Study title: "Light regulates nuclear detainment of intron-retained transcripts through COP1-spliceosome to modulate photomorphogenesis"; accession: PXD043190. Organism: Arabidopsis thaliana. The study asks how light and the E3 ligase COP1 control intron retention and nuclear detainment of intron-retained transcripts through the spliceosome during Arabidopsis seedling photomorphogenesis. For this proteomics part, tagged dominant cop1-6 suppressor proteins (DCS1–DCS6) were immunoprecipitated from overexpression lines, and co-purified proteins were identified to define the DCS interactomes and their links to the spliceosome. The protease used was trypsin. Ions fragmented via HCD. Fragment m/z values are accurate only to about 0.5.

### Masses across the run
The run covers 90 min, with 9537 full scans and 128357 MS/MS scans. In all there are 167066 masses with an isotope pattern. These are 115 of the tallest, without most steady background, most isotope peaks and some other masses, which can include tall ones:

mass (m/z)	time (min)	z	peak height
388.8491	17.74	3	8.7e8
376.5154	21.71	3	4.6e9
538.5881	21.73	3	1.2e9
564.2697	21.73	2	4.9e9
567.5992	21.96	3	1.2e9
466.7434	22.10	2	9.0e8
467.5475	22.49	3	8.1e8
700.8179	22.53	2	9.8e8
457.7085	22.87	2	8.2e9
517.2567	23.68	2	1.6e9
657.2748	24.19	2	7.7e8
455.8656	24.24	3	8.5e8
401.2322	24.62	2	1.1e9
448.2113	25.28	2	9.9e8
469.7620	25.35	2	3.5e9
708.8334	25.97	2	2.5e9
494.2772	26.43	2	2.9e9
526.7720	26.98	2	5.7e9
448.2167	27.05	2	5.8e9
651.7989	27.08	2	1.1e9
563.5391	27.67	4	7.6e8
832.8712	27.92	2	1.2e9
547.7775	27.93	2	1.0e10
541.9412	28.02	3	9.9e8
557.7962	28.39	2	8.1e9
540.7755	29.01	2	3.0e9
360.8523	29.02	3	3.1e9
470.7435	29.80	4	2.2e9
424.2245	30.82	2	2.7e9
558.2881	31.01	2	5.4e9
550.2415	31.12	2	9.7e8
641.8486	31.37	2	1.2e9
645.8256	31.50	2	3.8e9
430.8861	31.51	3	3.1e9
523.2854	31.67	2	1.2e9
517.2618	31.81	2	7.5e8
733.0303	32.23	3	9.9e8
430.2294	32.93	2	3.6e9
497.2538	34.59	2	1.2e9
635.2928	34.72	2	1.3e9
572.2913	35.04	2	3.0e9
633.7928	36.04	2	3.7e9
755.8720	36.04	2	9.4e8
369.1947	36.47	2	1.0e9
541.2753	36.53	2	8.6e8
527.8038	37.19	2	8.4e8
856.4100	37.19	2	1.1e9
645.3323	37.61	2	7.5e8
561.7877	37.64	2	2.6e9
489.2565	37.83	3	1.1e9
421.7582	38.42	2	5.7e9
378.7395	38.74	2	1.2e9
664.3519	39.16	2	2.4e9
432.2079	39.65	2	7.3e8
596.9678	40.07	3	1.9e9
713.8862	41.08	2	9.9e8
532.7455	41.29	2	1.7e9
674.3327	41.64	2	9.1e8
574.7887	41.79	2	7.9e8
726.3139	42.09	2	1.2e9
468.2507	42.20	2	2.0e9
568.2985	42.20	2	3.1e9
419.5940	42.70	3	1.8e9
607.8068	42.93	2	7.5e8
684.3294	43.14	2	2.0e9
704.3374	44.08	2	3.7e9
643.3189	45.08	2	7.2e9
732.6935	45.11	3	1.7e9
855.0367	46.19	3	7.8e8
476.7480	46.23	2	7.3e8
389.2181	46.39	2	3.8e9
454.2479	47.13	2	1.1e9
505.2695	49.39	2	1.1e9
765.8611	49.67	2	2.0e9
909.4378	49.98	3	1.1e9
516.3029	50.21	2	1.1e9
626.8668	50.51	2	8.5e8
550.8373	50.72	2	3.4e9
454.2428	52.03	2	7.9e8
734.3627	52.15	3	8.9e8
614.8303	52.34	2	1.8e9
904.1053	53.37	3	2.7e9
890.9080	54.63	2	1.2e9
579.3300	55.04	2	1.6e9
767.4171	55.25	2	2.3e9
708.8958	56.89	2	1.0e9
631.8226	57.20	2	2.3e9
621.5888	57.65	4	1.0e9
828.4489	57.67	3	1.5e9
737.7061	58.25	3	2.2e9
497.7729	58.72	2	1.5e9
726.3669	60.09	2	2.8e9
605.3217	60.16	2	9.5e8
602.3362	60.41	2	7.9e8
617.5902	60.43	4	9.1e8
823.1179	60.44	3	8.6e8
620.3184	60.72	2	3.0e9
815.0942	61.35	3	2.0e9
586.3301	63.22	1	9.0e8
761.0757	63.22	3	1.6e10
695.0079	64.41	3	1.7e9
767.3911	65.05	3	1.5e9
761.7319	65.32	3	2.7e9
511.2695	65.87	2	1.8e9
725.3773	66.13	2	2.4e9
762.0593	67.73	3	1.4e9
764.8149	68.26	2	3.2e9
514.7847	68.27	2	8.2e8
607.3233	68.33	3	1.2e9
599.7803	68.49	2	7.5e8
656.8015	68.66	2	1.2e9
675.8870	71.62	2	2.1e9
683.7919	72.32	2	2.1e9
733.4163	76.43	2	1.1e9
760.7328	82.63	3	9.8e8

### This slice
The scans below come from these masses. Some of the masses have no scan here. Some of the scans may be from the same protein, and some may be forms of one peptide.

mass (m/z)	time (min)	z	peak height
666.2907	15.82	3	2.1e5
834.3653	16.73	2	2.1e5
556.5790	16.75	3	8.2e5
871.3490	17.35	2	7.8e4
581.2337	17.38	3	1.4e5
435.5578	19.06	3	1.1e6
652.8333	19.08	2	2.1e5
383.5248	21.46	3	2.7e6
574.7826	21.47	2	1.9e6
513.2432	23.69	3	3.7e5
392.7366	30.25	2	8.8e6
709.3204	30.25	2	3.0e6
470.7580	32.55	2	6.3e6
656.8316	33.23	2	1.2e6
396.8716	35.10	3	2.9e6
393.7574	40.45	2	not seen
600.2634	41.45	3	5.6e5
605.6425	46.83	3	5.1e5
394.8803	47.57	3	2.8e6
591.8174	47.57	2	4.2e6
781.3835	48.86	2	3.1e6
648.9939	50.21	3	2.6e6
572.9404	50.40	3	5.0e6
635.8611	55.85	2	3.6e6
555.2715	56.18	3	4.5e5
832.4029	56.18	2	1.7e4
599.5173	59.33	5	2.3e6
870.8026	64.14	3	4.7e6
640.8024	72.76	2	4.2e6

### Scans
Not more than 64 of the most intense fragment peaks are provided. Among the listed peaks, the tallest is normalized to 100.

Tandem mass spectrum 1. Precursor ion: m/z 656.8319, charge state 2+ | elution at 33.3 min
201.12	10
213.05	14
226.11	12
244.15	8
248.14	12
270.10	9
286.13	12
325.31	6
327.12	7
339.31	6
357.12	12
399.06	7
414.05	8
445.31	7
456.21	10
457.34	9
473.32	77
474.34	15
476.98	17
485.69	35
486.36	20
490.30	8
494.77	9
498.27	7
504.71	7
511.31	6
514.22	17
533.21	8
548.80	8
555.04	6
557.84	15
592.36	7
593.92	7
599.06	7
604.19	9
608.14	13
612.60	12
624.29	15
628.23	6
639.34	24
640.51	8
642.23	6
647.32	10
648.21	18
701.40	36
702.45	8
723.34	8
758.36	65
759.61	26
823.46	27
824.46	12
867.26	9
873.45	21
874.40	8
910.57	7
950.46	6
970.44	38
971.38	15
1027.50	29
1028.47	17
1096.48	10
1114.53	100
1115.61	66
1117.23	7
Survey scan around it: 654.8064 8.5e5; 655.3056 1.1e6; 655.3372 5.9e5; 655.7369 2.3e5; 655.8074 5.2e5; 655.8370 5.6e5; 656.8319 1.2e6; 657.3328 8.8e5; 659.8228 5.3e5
What it could be:
  VVSGPDGPMPQTK - 99%
Source protein: Elongation factor Tu, mitochondrial (TUFA, Q9ZT91)
Peak assignments: 248.14 (y2), 286.13 (b3), 325.31 (b4-H2O), 456.21 (y4-NH3), 473.32 (y4), 474.34 (y4 13C), 485.69 (y9 2+), 514.22 (y10 2+), 548.80 (y11-H2O 2+), 557.84 (y11 2+), 604.19 (y5), 701.40 (y6), 702.45 (y6 13C), 758.36 (y7), 873.45 (y8), 874.40 (y8 13C), 970.44 (y9), 971.38 (y9 13C), 1027.50 (y10), 1028.47 (y10 13C), 1096.48 (y11-H2O), 1114.53 (y11), 1115.61 (y11 13C)

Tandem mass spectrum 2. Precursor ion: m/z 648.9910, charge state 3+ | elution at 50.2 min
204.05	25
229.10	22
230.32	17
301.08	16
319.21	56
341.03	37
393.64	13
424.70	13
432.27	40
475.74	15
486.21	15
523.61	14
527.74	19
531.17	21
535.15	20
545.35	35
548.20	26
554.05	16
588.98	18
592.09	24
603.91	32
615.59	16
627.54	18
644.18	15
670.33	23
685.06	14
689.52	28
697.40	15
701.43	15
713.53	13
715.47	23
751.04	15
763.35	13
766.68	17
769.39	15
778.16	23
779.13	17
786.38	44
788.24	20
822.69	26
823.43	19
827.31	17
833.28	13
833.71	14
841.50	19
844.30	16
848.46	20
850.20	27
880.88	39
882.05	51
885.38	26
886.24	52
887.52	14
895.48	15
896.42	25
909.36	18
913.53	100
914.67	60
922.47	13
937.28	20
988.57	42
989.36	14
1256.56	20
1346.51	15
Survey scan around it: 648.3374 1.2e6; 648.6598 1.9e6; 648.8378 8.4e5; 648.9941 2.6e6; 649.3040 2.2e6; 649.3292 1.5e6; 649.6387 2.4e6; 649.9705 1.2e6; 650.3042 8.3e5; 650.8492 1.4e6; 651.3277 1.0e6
What it could be:
  ALDDGKDLGM[+15.9949]PDGVLIN[+0.9840]GK - 98%
Source protein: Monocopper oxidase-like protein SKU5 (SKU5, Q9SU40)
Peak assignments: 204.05 (y2), 301.08 (y3-H2O or b6 2+), 319.21 (y3), 432.27 (y4), 545.35 (y5), 697.40 (b7-H2O), 701.43 (y7), 715.47 (b7), 823.43 (y16 2+), 880.88 (y17 2+), 885.38 (b9), 895.48 (y9-H2O), 913.53 (y9), 914.67 (y9 13C)

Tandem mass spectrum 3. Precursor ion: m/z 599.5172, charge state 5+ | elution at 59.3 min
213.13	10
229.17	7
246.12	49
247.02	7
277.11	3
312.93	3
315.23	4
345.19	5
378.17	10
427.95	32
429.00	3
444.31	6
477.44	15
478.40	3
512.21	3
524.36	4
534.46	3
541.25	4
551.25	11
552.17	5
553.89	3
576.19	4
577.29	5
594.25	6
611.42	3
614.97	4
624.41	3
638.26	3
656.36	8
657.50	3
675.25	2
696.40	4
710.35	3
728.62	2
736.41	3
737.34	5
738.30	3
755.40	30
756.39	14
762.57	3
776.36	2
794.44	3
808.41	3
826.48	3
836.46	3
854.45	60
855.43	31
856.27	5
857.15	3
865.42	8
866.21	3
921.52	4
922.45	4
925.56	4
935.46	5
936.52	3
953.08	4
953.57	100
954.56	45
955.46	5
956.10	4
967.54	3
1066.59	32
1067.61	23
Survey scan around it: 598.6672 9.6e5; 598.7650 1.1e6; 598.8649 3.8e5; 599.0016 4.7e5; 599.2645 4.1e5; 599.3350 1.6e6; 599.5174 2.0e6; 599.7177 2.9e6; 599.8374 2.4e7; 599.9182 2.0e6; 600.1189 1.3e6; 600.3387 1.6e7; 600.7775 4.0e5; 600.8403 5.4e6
What it could be:
  SLGGNPTQAQLKSIIASENLSSPFDFNR as its M+2 isotope - 70%
  SLGGNPTQAQLKSIIASENLSSPFDFN[+0.9840]R as its M+1 isotope - 5%
The extra dalton could be deamidation or an isotope peak.
Source protein: Probable calcium-binding protein CML13 (CML13, Q94AZ4), if the peptide is right
Peak assignments, assuming the first: 315.23 (b4), 378.17 (b8 2+), 551.25 (y4), 552.17 (y4 13C), 755.40 (b8), 756.39 (b8 13C), 808.41 (b9-H2O), 826.48 (b9)

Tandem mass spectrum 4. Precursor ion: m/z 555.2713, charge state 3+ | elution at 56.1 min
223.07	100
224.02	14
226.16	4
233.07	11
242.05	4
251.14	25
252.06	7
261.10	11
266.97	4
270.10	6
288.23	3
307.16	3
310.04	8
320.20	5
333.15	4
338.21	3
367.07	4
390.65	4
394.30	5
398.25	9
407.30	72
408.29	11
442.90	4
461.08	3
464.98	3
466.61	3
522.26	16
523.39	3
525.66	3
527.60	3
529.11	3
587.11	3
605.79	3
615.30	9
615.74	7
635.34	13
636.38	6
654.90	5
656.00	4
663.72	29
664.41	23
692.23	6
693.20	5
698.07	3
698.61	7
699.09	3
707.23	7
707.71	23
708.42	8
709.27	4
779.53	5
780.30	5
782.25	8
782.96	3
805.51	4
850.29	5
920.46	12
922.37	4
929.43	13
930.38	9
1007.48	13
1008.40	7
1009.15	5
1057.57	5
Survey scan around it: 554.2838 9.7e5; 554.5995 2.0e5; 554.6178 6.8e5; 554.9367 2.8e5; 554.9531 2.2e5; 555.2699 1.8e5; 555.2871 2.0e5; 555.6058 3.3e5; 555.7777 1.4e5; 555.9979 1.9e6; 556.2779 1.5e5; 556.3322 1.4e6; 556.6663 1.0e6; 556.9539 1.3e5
What it could be:
  SYSPGDKFFIDPYK - 99%
Source protein: Putative H/ACA ribonucleoprotein complex subunit 1-like protein 1 (At3g03920, Q8VZT0)
Peak assignments: 223.07 (a2), 233.07 (b2-H2O), 251.14 (b2), 320.20 (b3-H2O), 338.21 (b3), 407.30 (y3), 408.29 (y3 13C), 522.26 (y4), 523.39 (y4 13C), 615.30 (y10 2+), 635.34 (y5), 636.38 (y5 13C), 663.72 (y11 2+), 707.71 (y12 2+), 929.43 (y7), 930.38 (y7 13C), 1057.57 (y8)

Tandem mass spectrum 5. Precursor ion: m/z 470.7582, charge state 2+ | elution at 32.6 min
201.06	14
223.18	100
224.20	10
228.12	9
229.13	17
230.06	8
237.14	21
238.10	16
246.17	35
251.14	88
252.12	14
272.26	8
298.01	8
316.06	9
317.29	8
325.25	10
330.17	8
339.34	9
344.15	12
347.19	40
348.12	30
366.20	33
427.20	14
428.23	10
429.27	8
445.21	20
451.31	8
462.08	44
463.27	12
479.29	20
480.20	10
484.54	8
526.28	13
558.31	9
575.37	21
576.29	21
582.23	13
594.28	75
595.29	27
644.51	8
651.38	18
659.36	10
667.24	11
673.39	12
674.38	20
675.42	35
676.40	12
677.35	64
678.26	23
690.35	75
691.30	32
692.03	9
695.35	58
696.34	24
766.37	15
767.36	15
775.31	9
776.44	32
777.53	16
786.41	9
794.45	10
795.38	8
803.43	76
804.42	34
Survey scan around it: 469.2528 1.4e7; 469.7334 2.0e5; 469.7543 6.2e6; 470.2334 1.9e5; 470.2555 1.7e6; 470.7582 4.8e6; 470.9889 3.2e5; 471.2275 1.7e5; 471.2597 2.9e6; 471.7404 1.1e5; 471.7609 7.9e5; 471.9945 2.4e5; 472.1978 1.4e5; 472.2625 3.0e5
What it could be:
  HLDLDTVK - 99%
Source protein: Developmentally-regulated G-protein 3 (DRG3, Q9SVA6)
Peak assignments: 223.18 (a2), 228.12 (y2-H2O), 229.13 (y2-NH3), 246.17 (y2), 251.14 (b2), 330.17 (y3-NH3), 347.19 (y3), 366.20 (b3), 445.21 (y4-NH3), 451.31 (a4), 462.08 (parent-H2O 2+), 479.29 (b4), 558.31 (y5-NH3), 575.37 (y5), 594.28 (b5), 595.29 (b5 13C), 677.35 (b6-H2O), 678.26 (b6-H2O 13C), 690.35 (y6), 691.30 (y6 13C), 695.35 (b6), 696.34 (b6 13C), 786.41 (y7-NH3), 794.45 (b7), 803.43 (y7), 804.42 (y7 13C)

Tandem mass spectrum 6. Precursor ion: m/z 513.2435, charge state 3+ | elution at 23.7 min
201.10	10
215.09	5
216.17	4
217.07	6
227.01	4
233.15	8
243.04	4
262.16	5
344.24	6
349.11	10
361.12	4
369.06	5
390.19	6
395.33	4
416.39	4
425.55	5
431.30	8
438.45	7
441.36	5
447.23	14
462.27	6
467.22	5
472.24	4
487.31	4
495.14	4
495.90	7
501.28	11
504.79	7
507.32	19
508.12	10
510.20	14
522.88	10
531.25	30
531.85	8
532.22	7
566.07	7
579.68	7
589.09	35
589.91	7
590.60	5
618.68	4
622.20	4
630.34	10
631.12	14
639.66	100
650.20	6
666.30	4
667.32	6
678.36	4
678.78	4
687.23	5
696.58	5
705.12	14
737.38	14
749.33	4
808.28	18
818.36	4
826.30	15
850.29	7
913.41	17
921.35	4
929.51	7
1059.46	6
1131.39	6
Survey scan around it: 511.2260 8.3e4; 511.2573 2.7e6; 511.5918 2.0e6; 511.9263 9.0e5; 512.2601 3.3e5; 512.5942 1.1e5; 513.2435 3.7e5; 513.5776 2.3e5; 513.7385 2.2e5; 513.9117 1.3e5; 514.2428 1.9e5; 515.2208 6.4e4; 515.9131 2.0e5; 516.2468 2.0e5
What it could be:
  EMTDAERDKISDK - 99%
Source protein: Calcium-transporting ATPase 8, plasma membrane-type (ACA8, Q9LF79)
Peak assignments: 233.15 (a2), 243.04 (b2-H2O), 262.16 (y2), 349.11 (y3), 431.30 (y7 2+), 462.27 (y4), 495.90 (y8 2+), 507.32 (parent-H2O 3+), 531.25 (y9 2+), 589.09 (y10 2+), 639.66 (y11 2+), 705.12 (y12 2+)

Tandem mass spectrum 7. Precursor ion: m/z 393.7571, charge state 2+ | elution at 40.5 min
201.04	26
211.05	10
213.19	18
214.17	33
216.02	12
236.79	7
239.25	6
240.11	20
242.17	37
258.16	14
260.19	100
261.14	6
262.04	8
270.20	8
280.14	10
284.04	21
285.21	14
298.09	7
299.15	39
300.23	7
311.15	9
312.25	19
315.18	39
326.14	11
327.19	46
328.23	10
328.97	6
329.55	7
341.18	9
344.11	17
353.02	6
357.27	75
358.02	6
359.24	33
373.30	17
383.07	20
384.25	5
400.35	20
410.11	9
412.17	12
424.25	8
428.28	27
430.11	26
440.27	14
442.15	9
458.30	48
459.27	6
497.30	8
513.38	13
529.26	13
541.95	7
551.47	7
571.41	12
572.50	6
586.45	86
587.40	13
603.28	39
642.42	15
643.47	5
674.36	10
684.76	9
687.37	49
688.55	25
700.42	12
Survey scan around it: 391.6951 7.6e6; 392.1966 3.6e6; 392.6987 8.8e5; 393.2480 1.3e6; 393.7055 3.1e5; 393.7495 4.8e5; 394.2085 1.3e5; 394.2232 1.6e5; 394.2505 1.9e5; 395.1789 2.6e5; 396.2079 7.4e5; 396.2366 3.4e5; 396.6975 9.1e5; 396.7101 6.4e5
What it could be:
  VTGVGILK - 99%
Source protein: Monocopper oxidase-like protein SKU5 (SKU5, Q9SU40)
Peak assignments: 201.04 (b2), 240.11 (b3-H2O), 242.17 (y2-H2O), 258.16 (b3), 260.19 (y2), 357.27 (b4), 373.30 (y3), 430.11 (y4), 529.26 (y5), 586.45 (y6), 587.40 (y6 13C), 687.37 (y7), 688.55 (y7 13C)

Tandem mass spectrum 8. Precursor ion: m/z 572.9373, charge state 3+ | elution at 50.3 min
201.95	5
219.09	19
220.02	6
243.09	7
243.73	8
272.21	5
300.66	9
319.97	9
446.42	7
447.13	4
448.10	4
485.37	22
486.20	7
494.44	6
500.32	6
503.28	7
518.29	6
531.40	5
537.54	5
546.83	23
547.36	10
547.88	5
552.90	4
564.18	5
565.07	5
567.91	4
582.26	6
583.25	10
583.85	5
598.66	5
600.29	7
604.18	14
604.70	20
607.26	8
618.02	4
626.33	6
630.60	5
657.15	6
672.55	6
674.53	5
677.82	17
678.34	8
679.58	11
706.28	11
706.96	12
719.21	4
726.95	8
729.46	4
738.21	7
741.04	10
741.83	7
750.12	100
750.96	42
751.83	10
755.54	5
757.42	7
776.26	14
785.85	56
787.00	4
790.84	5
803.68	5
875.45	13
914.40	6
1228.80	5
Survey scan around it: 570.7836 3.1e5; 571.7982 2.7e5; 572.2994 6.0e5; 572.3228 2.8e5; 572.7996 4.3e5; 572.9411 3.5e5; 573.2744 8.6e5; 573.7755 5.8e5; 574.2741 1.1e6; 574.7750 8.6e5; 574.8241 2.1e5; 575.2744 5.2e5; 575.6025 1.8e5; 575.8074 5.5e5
What it could be:
  FASGFDSLYEN[+0.9840]GRPR - 98%
Source protein: Protein MEI2-like 5 (ML5, Q8VWF5)
Peak assignments: 219.09 (b2), 272.21 (y2), 300.66 (y5 2+), 485.37 (y4), 486.20 (y4 13C), 503.28 (y8 2+), 546.83 (y9 2+), 583.25 (y5-NH3), 600.29 (y5), 604.70 (y10 2+), 607.26 (b6-H2O), 677.82 (y11 2+), 706.28 (y12 2+), 729.46 (y6), 741.04 (y13-H2O 2+), 750.12 (y13 2+), 785.85 (y14 2+), 875.45 (y7-NH3)

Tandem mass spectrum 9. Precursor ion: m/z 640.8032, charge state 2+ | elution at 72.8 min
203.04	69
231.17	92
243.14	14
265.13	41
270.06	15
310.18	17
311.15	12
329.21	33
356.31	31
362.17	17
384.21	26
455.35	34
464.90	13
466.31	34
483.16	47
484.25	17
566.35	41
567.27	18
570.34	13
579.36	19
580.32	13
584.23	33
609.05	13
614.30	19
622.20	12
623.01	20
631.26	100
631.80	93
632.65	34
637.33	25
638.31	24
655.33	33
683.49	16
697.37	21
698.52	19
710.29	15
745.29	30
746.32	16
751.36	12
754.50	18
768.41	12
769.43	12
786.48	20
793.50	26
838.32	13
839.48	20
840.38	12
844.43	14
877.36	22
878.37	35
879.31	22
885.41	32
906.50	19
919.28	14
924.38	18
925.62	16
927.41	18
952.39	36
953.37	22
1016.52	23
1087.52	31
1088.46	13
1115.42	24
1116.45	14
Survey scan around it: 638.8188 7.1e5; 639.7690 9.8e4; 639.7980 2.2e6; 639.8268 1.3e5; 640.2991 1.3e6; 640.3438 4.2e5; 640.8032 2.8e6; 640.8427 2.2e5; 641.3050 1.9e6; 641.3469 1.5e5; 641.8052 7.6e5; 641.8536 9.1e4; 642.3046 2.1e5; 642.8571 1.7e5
What it could be:
  MVMPGDNVTAVF - 98%
Source protein: Elongation factor Tu, mitochondrial (TUFA, Q9ZT91)
Peak assignments: 203.04 (a2), 231.17 (b2), 265.13 (y2), 362.17 (b3), 631.26 (b6), 631.80 (parent-H2O 2+), 745.29 (b7), 746.32 (b7 13C), 844.43 (b8), 927.41 (b9-H2O), 1016.52 (b10), 1115.42 (b11), 1116.45 (b11 13C)

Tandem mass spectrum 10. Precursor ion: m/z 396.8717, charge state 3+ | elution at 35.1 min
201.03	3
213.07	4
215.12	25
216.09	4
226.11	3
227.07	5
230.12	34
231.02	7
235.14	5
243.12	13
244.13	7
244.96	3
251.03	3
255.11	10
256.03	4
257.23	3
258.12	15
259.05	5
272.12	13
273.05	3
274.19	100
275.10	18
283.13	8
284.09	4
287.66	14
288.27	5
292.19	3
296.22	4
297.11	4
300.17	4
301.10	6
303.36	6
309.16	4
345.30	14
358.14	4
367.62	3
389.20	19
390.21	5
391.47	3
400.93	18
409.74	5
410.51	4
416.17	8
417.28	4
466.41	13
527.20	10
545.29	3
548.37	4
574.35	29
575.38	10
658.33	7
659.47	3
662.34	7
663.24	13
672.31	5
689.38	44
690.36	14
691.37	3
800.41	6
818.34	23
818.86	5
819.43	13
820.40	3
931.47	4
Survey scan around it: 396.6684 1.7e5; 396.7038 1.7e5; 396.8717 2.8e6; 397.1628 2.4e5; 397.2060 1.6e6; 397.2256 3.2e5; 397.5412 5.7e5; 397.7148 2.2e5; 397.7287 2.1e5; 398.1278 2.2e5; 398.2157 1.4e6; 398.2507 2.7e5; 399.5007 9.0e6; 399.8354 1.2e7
What it could be:
  AWLEDGKDVR - 99%
Source protein: Obg-like ATPase 1 (YchF1, Q9SA73)
Peak assignments: 230.12 (a2), 258.12 (b2), 274.19 (y2), 287.66 (y5 2+), 345.30 (y6 2+), 389.20 (y3), 390.21 (y3 13C), 400.93 (b7 2+ or y7-H2O 2+), 409.74 (y7 2+), 466.41 (y8 2+), 574.35 (y5), 575.38 (y5 13C), 672.31 (b6), 689.38 (y6), 690.36 (y6 13C), 800.41 (b7), 818.34 (y7), 931.47 (y8)

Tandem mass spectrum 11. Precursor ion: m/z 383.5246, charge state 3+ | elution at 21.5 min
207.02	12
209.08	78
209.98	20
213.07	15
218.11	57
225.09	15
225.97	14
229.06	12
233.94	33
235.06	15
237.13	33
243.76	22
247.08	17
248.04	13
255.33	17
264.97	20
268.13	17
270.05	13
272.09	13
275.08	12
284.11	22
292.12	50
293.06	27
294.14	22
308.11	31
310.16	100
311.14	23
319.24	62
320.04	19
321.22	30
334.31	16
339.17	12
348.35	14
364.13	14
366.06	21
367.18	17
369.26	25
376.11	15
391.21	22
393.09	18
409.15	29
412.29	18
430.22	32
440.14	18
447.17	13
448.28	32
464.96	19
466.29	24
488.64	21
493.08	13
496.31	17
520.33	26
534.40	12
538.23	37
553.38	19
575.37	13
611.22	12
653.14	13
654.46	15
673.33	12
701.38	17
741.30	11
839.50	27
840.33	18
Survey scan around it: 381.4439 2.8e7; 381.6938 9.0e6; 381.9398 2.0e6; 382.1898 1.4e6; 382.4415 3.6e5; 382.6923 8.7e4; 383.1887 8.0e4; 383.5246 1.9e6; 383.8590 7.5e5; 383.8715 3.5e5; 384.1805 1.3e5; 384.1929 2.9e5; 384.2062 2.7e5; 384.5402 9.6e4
What it could be:
  TAHVEYETAK - 99%
Source protein: Elongation factor Tu, mitochondrial (TUFA, Q9ZT91)
Peak assignments: 218.11 (y2), 292.12 (b3-H2O), 310.16 (b3), 319.24 (y3), 391.21 (b4-H2O), 409.15 (b4), 430.22 (y4-H2O), 448.28 (y4), 466.29 (b8 2+), 538.23 (b5), 611.22 (y5), 701.38 (b6), 839.50 (y7), 840.33 (y7 13C)

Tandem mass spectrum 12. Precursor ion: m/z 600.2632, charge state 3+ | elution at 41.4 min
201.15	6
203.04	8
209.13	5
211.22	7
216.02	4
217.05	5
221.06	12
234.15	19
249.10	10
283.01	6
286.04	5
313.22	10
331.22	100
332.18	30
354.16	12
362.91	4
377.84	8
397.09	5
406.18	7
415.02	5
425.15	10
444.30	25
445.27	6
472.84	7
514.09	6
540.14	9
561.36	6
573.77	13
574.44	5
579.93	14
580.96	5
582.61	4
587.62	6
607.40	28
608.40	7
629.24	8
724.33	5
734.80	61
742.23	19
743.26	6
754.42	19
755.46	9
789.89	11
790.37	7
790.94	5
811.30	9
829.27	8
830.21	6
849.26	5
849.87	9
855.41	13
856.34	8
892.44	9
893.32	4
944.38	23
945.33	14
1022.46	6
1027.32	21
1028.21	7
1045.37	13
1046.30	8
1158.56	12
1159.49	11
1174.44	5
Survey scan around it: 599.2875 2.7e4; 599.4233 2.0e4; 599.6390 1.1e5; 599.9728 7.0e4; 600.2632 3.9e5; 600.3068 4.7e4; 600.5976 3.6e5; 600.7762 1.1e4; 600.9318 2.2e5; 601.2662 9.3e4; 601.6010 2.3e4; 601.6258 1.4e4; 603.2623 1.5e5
What it could be:
  SEHADSDSDTFYIPSK - 99%
Source protein: Calcium-transporting ATPase 8, plasma membrane-type (ACA8, Q9LF79)
Peak assignments: 217.05 (b2), 234.15 (y2), 313.22 (y3-H2O), 331.22 (y3), 354.16 (b3), 377.84 (y6 2+), 406.18 (b8-H2O 2+), 425.15 (b4), 444.30 (y4), 445.27 (y4 13C), 472.84 (b9 2+), 540.14 (b5), 607.40 (y5), 608.40 (y5 13C), 724.33 (b7-H2O), 734.80 (b13 2+), 742.23 (b7), 743.26 (b7 13C), 754.42 (y6), 755.46 (y6 13C), 811.30 (b8-H2O), 829.27 (b8), 855.41 (y7), 944.38 (b9), 945.33 (b9 13C), 1027.32 (b10-H2O), 1028.21 (b10-H2O 13C), 1045.37 (b10), 1046.30 (b10 13C), 1174.44 (b11-H2O)

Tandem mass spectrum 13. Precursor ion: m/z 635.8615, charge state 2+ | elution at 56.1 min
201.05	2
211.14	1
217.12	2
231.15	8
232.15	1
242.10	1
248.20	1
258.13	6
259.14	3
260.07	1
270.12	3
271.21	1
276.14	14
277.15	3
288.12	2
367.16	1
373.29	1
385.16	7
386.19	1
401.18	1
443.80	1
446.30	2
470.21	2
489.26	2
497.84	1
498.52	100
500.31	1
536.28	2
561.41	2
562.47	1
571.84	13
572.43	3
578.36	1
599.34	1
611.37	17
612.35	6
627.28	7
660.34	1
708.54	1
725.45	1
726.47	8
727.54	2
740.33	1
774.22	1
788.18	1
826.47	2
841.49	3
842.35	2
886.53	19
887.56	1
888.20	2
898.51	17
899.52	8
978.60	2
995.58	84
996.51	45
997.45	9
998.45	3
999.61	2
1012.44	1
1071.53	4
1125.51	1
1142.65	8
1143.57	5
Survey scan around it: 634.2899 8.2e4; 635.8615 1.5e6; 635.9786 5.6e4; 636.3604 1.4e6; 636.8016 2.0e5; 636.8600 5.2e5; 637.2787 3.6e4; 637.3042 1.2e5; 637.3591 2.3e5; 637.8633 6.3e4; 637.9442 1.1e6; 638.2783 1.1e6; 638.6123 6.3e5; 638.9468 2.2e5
What it could be:
  KFPGDDIPIIR - 98%
Source protein: Elongation factor Tu, mitochondrial (TUFA, Q9ZT91)
Peak assignments: 258.13 (b2-H2O), 270.12 (y2-H2O), 276.14 (b2), 498.52 (y9 2+ or y4), 571.84 (y10 2+), 611.37 (y5), 612.35 (y5 13C), 726.47 (y6), 727.54 (y6 13C), 841.49 (y7), 842.35 (y7 13C), 898.51 (y8), 899.52 (y8 13C), 978.60 (y9-NH3), 995.58 (y9), 996.51 (y9 13C), 1142.65 (y10), 1143.57 (y10 13C)

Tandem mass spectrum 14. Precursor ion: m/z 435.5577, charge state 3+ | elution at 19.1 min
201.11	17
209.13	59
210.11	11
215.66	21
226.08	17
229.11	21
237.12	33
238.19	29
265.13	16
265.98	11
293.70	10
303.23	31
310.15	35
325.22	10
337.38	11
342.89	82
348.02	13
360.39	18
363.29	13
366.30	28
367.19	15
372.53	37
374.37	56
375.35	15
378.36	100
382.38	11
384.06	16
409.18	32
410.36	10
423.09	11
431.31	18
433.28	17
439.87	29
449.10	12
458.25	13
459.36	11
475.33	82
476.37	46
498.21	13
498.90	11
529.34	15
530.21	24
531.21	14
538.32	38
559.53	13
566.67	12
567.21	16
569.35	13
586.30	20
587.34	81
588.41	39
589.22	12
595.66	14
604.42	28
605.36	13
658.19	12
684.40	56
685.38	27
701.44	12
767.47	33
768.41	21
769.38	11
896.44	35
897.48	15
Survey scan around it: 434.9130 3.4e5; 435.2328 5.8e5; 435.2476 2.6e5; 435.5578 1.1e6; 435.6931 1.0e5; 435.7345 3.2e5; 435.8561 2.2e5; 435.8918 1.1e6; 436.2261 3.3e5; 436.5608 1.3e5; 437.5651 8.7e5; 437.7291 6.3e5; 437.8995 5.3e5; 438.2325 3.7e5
Compared with scan 11, the neutral mass is about 156.10 Da heavier. The peaks in common include scan 11's b3, b4, b5 and b6. Moved by the same mass: that scan's y2 to 374.37 (y3 here), y3 to 475.33 (y4 here), y4 to 604.42 (y5 here), y5 to 767.47 (y6 here).
What it could be:
  TAHVEYETAKR - 99%
Source protein: Elongation factor Tu, mitochondrial (TUFA, Q9ZT91)
Peak assignments: 303.23 (y2), 310.15 (b3), 374.37 (y3), 375.35 (y3 13C), 378.36 (y9 3+), 409.18 (b4), 410.36 (b4 13C), 458.25 (y4-NH3), 475.33 (y4), 498.21 (y8 2+), 538.32 (b5), 604.42 (y5), 605.36 (y5 13C), 701.44 (b6), 767.47 (y6), 768.41 (y6 13C), 896.44 (y7), 897.48 (y7 13C)

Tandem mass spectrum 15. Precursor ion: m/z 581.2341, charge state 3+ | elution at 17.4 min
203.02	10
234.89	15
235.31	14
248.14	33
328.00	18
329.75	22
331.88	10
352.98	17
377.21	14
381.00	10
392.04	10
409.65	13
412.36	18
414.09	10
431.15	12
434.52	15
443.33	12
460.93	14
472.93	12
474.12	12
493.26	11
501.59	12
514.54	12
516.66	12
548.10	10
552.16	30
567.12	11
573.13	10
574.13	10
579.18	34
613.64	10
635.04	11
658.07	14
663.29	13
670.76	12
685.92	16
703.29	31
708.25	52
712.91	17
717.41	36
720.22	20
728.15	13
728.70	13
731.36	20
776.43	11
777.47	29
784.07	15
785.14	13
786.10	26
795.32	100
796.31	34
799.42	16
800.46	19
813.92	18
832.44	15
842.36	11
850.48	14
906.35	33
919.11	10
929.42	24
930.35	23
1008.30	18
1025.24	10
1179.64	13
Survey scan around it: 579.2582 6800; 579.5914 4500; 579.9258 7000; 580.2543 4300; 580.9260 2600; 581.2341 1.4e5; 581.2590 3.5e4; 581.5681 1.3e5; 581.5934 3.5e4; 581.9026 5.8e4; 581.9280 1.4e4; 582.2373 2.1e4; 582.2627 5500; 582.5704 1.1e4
What it could be:
  N[+0.9840]GDGEKDTESESDETK - 90%
Source protein: Probable methyltransferase PMT24 (At1g29470, Q6NPR7)
Peak assignments: 248.14 (y2), 377.21 (y3), 409.65 (b8 2+), 474.12 (b5 or b9 2+), 579.18 (y5), 635.04 (y11 2+), 708.25 (y6), 717.41 (b7), 795.32 (y7), 796.31 (y7 13C), 813.92 (y15 2+)

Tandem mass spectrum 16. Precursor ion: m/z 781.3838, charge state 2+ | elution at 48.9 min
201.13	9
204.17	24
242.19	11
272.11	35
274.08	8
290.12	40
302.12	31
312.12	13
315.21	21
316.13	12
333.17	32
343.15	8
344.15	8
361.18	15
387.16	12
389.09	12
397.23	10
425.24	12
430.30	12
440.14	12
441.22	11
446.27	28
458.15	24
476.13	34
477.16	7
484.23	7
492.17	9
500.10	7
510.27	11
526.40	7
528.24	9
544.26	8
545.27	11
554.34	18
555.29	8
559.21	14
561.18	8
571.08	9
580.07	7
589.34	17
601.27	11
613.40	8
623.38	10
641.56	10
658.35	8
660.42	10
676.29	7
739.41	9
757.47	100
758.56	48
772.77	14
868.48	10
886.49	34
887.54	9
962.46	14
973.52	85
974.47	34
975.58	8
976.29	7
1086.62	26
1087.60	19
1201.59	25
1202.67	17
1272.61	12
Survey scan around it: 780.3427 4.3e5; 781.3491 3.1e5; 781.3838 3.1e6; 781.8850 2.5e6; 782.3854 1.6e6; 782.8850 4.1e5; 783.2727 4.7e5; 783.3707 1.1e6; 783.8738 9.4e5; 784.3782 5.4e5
What it could be:
  SSDADLSEPTLIEGK - 99%
Source protein: Calcium-transporting ATPase 8, plasma membrane-type (ACA8, Q9LF79)
Peak assignments: 204.17 (y2), 272.11 (b3-H2O), 290.12 (b3), 315.21 (y3-H2O), 333.17 (y3), 343.15 (b4-H2O), 361.18 (b4), 446.27 (y4), 458.15 (b5-H2O), 476.13 (b5), 477.16 (b5 13C), 559.21 (y5), 561.18 (a6), 589.34 (b6), 601.27 (y11 2+), 658.35 (b7-H2O), 660.42 (y6), 676.29 (b7), 739.41 (y7-H2O), 757.47 (y7), 758.56 (y7 13C), 868.48 (y8-H2O), 886.49 (y8), 887.54 (y8 13C), 973.52 (y9), 974.47 (y9 13C), 1086.62 (y10), 1087.60 (y10 13C), 1201.59 (y11), 1202.67 (y11 13C), 1272.61 (y12)

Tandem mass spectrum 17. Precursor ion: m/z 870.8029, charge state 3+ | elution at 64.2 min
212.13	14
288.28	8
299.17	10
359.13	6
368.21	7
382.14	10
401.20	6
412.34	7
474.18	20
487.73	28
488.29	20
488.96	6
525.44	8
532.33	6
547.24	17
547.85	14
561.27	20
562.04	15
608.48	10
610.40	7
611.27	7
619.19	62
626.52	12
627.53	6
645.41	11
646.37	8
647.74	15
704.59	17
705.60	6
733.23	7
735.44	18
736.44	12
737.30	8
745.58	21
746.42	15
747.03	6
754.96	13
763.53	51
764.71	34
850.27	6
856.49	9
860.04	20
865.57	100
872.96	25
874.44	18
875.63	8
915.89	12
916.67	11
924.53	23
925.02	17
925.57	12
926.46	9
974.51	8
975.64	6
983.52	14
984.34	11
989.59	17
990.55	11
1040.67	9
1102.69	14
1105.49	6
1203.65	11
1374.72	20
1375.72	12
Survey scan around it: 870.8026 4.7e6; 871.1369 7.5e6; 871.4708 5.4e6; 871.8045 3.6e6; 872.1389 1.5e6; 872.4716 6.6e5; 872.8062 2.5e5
What it could be: unidentified

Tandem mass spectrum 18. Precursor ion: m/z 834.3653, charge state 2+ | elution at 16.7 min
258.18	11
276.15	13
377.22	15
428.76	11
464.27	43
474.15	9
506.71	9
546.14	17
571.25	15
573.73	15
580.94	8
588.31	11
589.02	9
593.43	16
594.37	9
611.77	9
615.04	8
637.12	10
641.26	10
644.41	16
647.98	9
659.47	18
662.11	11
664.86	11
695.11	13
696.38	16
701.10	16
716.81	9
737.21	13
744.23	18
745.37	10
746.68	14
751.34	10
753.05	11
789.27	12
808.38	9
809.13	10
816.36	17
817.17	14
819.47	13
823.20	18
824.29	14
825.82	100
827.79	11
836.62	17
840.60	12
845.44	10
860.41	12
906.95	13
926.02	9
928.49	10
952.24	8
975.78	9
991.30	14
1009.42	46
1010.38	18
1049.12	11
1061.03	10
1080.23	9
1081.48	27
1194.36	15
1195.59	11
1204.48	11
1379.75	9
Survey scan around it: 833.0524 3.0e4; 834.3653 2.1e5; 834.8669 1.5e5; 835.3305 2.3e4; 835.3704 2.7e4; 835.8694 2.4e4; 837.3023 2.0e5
What it could be:
  KSEENAGETEESTEK - 99%
Source protein: Probable methyltransferase PMT24 (At1g29470, Q6NPR7)
Peak assignments: 258.18 (y2-H2O), 276.15 (y2), 377.22 (y3), 464.27 (y4), 474.15 (b4), 571.25 (b5-NH3), 588.31 (b5), 593.43 (y5), 641.26 (b6-H2O), 659.47 (b6), 823.20 (y7), 825.82 (parent-H2O 2+), 845.44 (b8), 928.49 (b9-H2O), 952.24 (y8), 1009.42 (y9), 1010.38 (y9 13C), 1194.36 (y11), 1204.48 (b11)

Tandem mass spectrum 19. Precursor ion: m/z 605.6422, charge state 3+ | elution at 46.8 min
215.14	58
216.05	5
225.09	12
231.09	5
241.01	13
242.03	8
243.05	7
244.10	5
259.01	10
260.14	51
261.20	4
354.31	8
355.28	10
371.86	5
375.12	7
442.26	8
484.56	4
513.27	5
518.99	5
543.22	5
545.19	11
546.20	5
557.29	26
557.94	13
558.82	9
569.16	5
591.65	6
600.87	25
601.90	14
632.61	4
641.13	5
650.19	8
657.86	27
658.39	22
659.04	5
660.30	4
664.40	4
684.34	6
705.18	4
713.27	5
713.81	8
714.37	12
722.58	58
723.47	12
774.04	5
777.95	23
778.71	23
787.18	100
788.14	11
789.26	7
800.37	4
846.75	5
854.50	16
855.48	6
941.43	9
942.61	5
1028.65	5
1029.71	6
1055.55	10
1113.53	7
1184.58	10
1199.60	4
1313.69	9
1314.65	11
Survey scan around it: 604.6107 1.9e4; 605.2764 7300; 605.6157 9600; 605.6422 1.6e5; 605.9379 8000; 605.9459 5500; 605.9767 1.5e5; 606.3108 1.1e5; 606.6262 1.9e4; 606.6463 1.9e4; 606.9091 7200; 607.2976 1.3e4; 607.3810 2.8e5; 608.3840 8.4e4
What it could be:
  EIEENSPSRLDGIDLK - 99%
Source protein: Cyclin-T1-5 (CYCT1-5, Q9FKE6)
Peak assignments: 215.14 (a2), 225.09 (b2-H2O), 260.14 (y2), 375.12 (y3), 545.19 (y5), 546.20 (y5 13C), 557.29 (y10 2+), 600.87 (y11 2+), 657.86 (y12 2+), 660.30 (y6), 664.40 (b12 2+), 684.34 (b6-H2O), 722.58 (y13 2+), 787.18 (y14 2+), 1113.53 (y10), 1314.65 (y12)

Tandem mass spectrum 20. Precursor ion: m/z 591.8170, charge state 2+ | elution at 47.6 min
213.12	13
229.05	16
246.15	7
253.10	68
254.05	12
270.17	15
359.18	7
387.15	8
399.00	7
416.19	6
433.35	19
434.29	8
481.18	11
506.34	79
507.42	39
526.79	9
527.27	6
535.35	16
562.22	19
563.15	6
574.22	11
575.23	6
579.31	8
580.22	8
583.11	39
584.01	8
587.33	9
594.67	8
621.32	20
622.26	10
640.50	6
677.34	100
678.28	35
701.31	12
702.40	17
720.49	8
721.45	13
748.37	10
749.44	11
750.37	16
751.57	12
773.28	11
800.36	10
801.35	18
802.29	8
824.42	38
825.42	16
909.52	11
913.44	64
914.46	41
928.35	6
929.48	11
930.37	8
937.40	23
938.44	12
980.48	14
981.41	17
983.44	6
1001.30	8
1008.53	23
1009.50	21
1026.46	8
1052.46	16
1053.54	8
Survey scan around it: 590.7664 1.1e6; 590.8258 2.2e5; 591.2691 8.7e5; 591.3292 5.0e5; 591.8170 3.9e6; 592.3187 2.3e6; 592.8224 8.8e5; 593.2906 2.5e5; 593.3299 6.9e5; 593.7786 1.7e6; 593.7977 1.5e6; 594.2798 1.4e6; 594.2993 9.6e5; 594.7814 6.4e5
What it could be:
  IRYEDFIAR - 99%
Source protein: Probable calcium-binding protein CML13 (CML13, Q94AZ4) (or a close relative)
Peak assignments: 246.15 (y2), 253.10 (b2-NH3), 270.17 (b2), 359.18 (y3), 416.19 (b3-NH3), 433.35 (b3), 434.29 (b3 13C), 506.34 (y4), 535.35 (y8 2+), 562.22 (b4), 563.15 (b4 13C), 583.11 (parent-H2O 2+), 621.32 (y5), 622.26 (y5 13C), 677.34 (b5), 678.28 (b5 13C), 750.37 (y6), 824.42 (b6), 825.42 (b6 13C), 909.52 (a7), 913.44 (y7), 914.46 (y7 13C), 937.40 (b7), 938.44 (b7 13C), 980.48 (a8), 1008.53 (b8), 1052.46 (y8-NH3), 1053.54 (y8-NH3 13C)

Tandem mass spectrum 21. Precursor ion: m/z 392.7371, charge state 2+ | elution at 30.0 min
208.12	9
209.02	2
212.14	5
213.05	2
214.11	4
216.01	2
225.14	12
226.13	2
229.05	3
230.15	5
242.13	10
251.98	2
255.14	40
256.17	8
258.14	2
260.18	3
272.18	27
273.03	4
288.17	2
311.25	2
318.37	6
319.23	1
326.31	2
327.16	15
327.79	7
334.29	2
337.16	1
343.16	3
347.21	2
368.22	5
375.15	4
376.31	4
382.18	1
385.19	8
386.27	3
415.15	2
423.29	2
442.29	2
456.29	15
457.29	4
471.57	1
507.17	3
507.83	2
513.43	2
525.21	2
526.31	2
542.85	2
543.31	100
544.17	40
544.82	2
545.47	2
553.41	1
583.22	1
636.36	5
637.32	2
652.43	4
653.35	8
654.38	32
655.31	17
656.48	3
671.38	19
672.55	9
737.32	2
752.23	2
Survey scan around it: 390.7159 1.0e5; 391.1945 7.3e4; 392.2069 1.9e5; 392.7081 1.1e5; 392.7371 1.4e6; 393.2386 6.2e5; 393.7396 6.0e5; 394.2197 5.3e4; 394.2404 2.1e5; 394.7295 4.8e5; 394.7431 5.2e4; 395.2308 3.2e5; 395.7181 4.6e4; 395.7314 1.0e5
What it could be:
  LQSALPR - 90%
Source protein: Obg-like ATPase 1 (YchF1, Q9SA73)
Peak assignments: 214.11 (a2), 225.14 (b2-NH3), 242.13 (b2), 255.14 (y2-NH3), 272.18 (y2), 327.16 (y6-H2O 2+), 368.22 (y3-NH3), 385.19 (y3), 386.27 (y3 13C), 456.29 (y4), 457.29 (y4 13C), 513.43 (b5), 525.21 (y5-H2O), 543.31 (y5), 544.17 (y5 13C), 653.35 (y6-H2O), 654.38 (y6-NH3), 655.31 (y6-NH3 13C), 671.38 (y6), 672.55 (y6 13C)

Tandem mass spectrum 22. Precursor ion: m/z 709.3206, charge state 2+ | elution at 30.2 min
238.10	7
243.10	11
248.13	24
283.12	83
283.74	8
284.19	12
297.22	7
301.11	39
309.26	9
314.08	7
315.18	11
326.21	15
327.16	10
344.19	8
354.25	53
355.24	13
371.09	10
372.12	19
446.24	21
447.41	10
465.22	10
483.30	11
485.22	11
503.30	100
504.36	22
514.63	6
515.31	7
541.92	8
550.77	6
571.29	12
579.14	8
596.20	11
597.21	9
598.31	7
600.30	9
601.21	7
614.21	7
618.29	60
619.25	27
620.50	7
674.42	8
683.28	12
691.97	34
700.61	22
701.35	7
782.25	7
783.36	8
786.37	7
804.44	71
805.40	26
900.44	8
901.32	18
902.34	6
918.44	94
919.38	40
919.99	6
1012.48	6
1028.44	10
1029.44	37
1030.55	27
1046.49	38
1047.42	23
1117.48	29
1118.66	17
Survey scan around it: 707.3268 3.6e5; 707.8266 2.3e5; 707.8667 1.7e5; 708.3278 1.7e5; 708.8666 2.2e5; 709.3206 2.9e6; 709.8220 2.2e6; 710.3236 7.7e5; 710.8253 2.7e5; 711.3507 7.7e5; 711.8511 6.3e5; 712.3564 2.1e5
What it could be:
  EGNAQNWDGPTTK - 99%
Source protein: Fructose-1,6-bisphosphatase, cytosolic (CYFBP, Q9MA79)
Peak assignments: 248.13 (y2), 283.12 (b3-H2O), 301.11 (b3), 344.19 (a4), 372.12 (b4), 446.24 (y4), 483.30 (b5-NH3), 485.22 (y5-H2O), 503.30 (y5), 504.36 (y5 13C), 596.20 (b6-H2O), 600.30 (y6-H2O), 614.21 (b6), 618.29 (y6), 619.25 (y6 13C), 700.61 (parent-H2O 2+), 782.25 (b7-H2O), 783.36 (b7-NH3), 786.37 (y7-H2O), 804.44 (y7), 805.40 (y7 13C), 900.44 (y8-H2O), 918.44 (y8), 919.38 (y8 13C), 1028.44 (y9-H2O), 1029.44 (y9-NH3), 1030.55 (y9-NH3 13C), 1046.49 (y9), 1047.42 (y9 13C), 1117.48 (y10), 1118.66 (y10 13C)

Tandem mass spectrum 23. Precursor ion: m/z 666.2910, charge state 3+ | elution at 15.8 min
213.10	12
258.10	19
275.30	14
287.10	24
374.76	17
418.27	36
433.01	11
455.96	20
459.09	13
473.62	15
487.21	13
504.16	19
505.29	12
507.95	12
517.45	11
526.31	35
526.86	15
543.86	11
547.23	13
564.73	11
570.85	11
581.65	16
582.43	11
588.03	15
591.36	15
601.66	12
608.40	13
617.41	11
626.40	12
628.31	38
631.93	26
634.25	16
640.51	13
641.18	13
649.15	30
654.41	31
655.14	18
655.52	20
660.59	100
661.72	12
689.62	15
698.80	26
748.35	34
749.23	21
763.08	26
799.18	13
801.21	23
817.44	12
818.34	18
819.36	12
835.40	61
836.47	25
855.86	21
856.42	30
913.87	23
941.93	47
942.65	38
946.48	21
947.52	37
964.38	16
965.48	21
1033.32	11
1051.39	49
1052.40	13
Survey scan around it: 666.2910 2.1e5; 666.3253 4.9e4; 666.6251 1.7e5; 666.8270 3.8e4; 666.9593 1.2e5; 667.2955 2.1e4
What it could be:
  NGDGEKDTESESDETKQK - 99%
Source protein: Probable methyltransferase PMT24 (At1g29470, Q6NPR7)
Peak assignments: 258.10 (y2-NH3), 275.30 (y2), 287.10 (b3), 374.76 (y6 2+), 418.27 (y7 2+), 473.62 (b9 2+), 504.16 (y4), 517.45 (b10 2+ or y9-H2O 2+), 526.31 (y9 2+), 628.31 (y17 3+), 660.59 (parent-H2O 3+), 698.80 (y12 2+), 748.35 (y6), 749.23 (y6 13C), 763.08 (y13 2+), 817.44 (y7-H2O or b8), 818.34 (y7-NH3 or y14-H2O 2+), 835.40 (y7), 836.47 (y7 13C), 855.86 (y15 2+), 913.87 (y16 2+), 941.93 (y17 2+), 946.48 (y8-H2O or b9), 964.38 (y8), 1033.32 (b10), 1051.39 (y9), 1052.40 (y9 13C)

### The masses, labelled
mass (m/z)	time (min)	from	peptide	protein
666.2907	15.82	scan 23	NGDGEKDTESESDETKQK	At1g29470
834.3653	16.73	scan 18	KSEENAGETEESTEK	At1g29470
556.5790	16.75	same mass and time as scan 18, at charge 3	KSEENAGETEESTEK	At1g29470
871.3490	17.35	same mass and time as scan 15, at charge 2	N[+0.9840]GDGEKDTESESDETK	At1g29470
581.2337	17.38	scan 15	N[+0.9840]GDGEKDTESESDETK	At1g29470
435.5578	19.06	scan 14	TAHVEYETAKR	TUFA
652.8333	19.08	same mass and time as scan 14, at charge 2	TAHVEYETAKR	TUFA
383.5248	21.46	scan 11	TAHVEYETAK	TUFA
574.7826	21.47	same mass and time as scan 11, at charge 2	TAHVEYETAK	TUFA
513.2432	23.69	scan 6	EMTDAERDKISDK	ACA8
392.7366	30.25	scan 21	LQSALPR	YchF1
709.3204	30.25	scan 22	EGNAQNWDGPTTK	CYFBP
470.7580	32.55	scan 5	HLDLDTVK	DRG3
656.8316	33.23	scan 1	VVSGPDGPMPQTK	TUFA
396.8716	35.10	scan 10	AWLEDGKDVR	YchF1
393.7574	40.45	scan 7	VTGVGILK	SKU5
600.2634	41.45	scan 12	SEHADSDSDTFYIPSK	ACA8
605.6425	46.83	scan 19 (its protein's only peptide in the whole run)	EIEENSPSRLDGIDLK	CYCT1-5 (rests on one peptide)
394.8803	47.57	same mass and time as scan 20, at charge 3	IRYEDFIAR	CML13 (or a close relative)
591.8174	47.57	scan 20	IRYEDFIAR	CML13 (or a close relative)
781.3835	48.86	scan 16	SSDADLSEPTLIEGK	ACA8
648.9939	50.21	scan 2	ALDDGKDLGM[+15.9949]PDGVLIN[+0.9840]GK	SKU5
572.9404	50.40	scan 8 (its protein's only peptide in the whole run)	FASGFDSLYEN[+0.9840]GRPR	ML5 (rests on one peptide)
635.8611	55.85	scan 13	KFPGDDIPIIR	TUFA
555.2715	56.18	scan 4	SYSPGDKFFIDPYK	At3g03920
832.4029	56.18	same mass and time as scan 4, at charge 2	SYSPGDKFFIDPYK	At3g03920
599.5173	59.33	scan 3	SLGGNPTQAQLKSIIASENLSSPFDFNR as its M+2 isotope (uncertain)	CML13, if the peptide is right
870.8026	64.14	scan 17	unassigned	-
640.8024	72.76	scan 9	MVMPGDNVTAVF	TUFA

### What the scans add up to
- Scans 1, 9, 11, 13 and 14: 5 peptides of Elongation factor Tu, mitochondrial (TUFA, Q9ZT91). These scans cover residues 120-130, 160-172, 217-227 and 410-421 of its 454 residues.
- Scans 2 and 7: 2 peptides of Monocopper oxidase-like protein SKU5 (SKU5, Q9SU40). These scans cover residues 176-194 and 300-307 of its 587 residues.
- Scans 6, 12 and 16: 3 peptides of Calcium-transporting ATPase 8, plasma membrane-type (ACA8, Q9LF79). These scans cover residues 22-37, 724-738 and 742-754 of its 1074 residues.
- Scans 10 and 21: 2 peptides of Obg-like ATPase 1 (YchF1, Q9SA73). These scans cover residues 193-202 and 287-293 of its 394 residues.
- Scans 15, 18 and 23: 3 peptides of Probable methyltransferase PMT24 (At1g29470, Q6NPR7). These scans cover residues 131-148 and 182-196 of its 770 residues.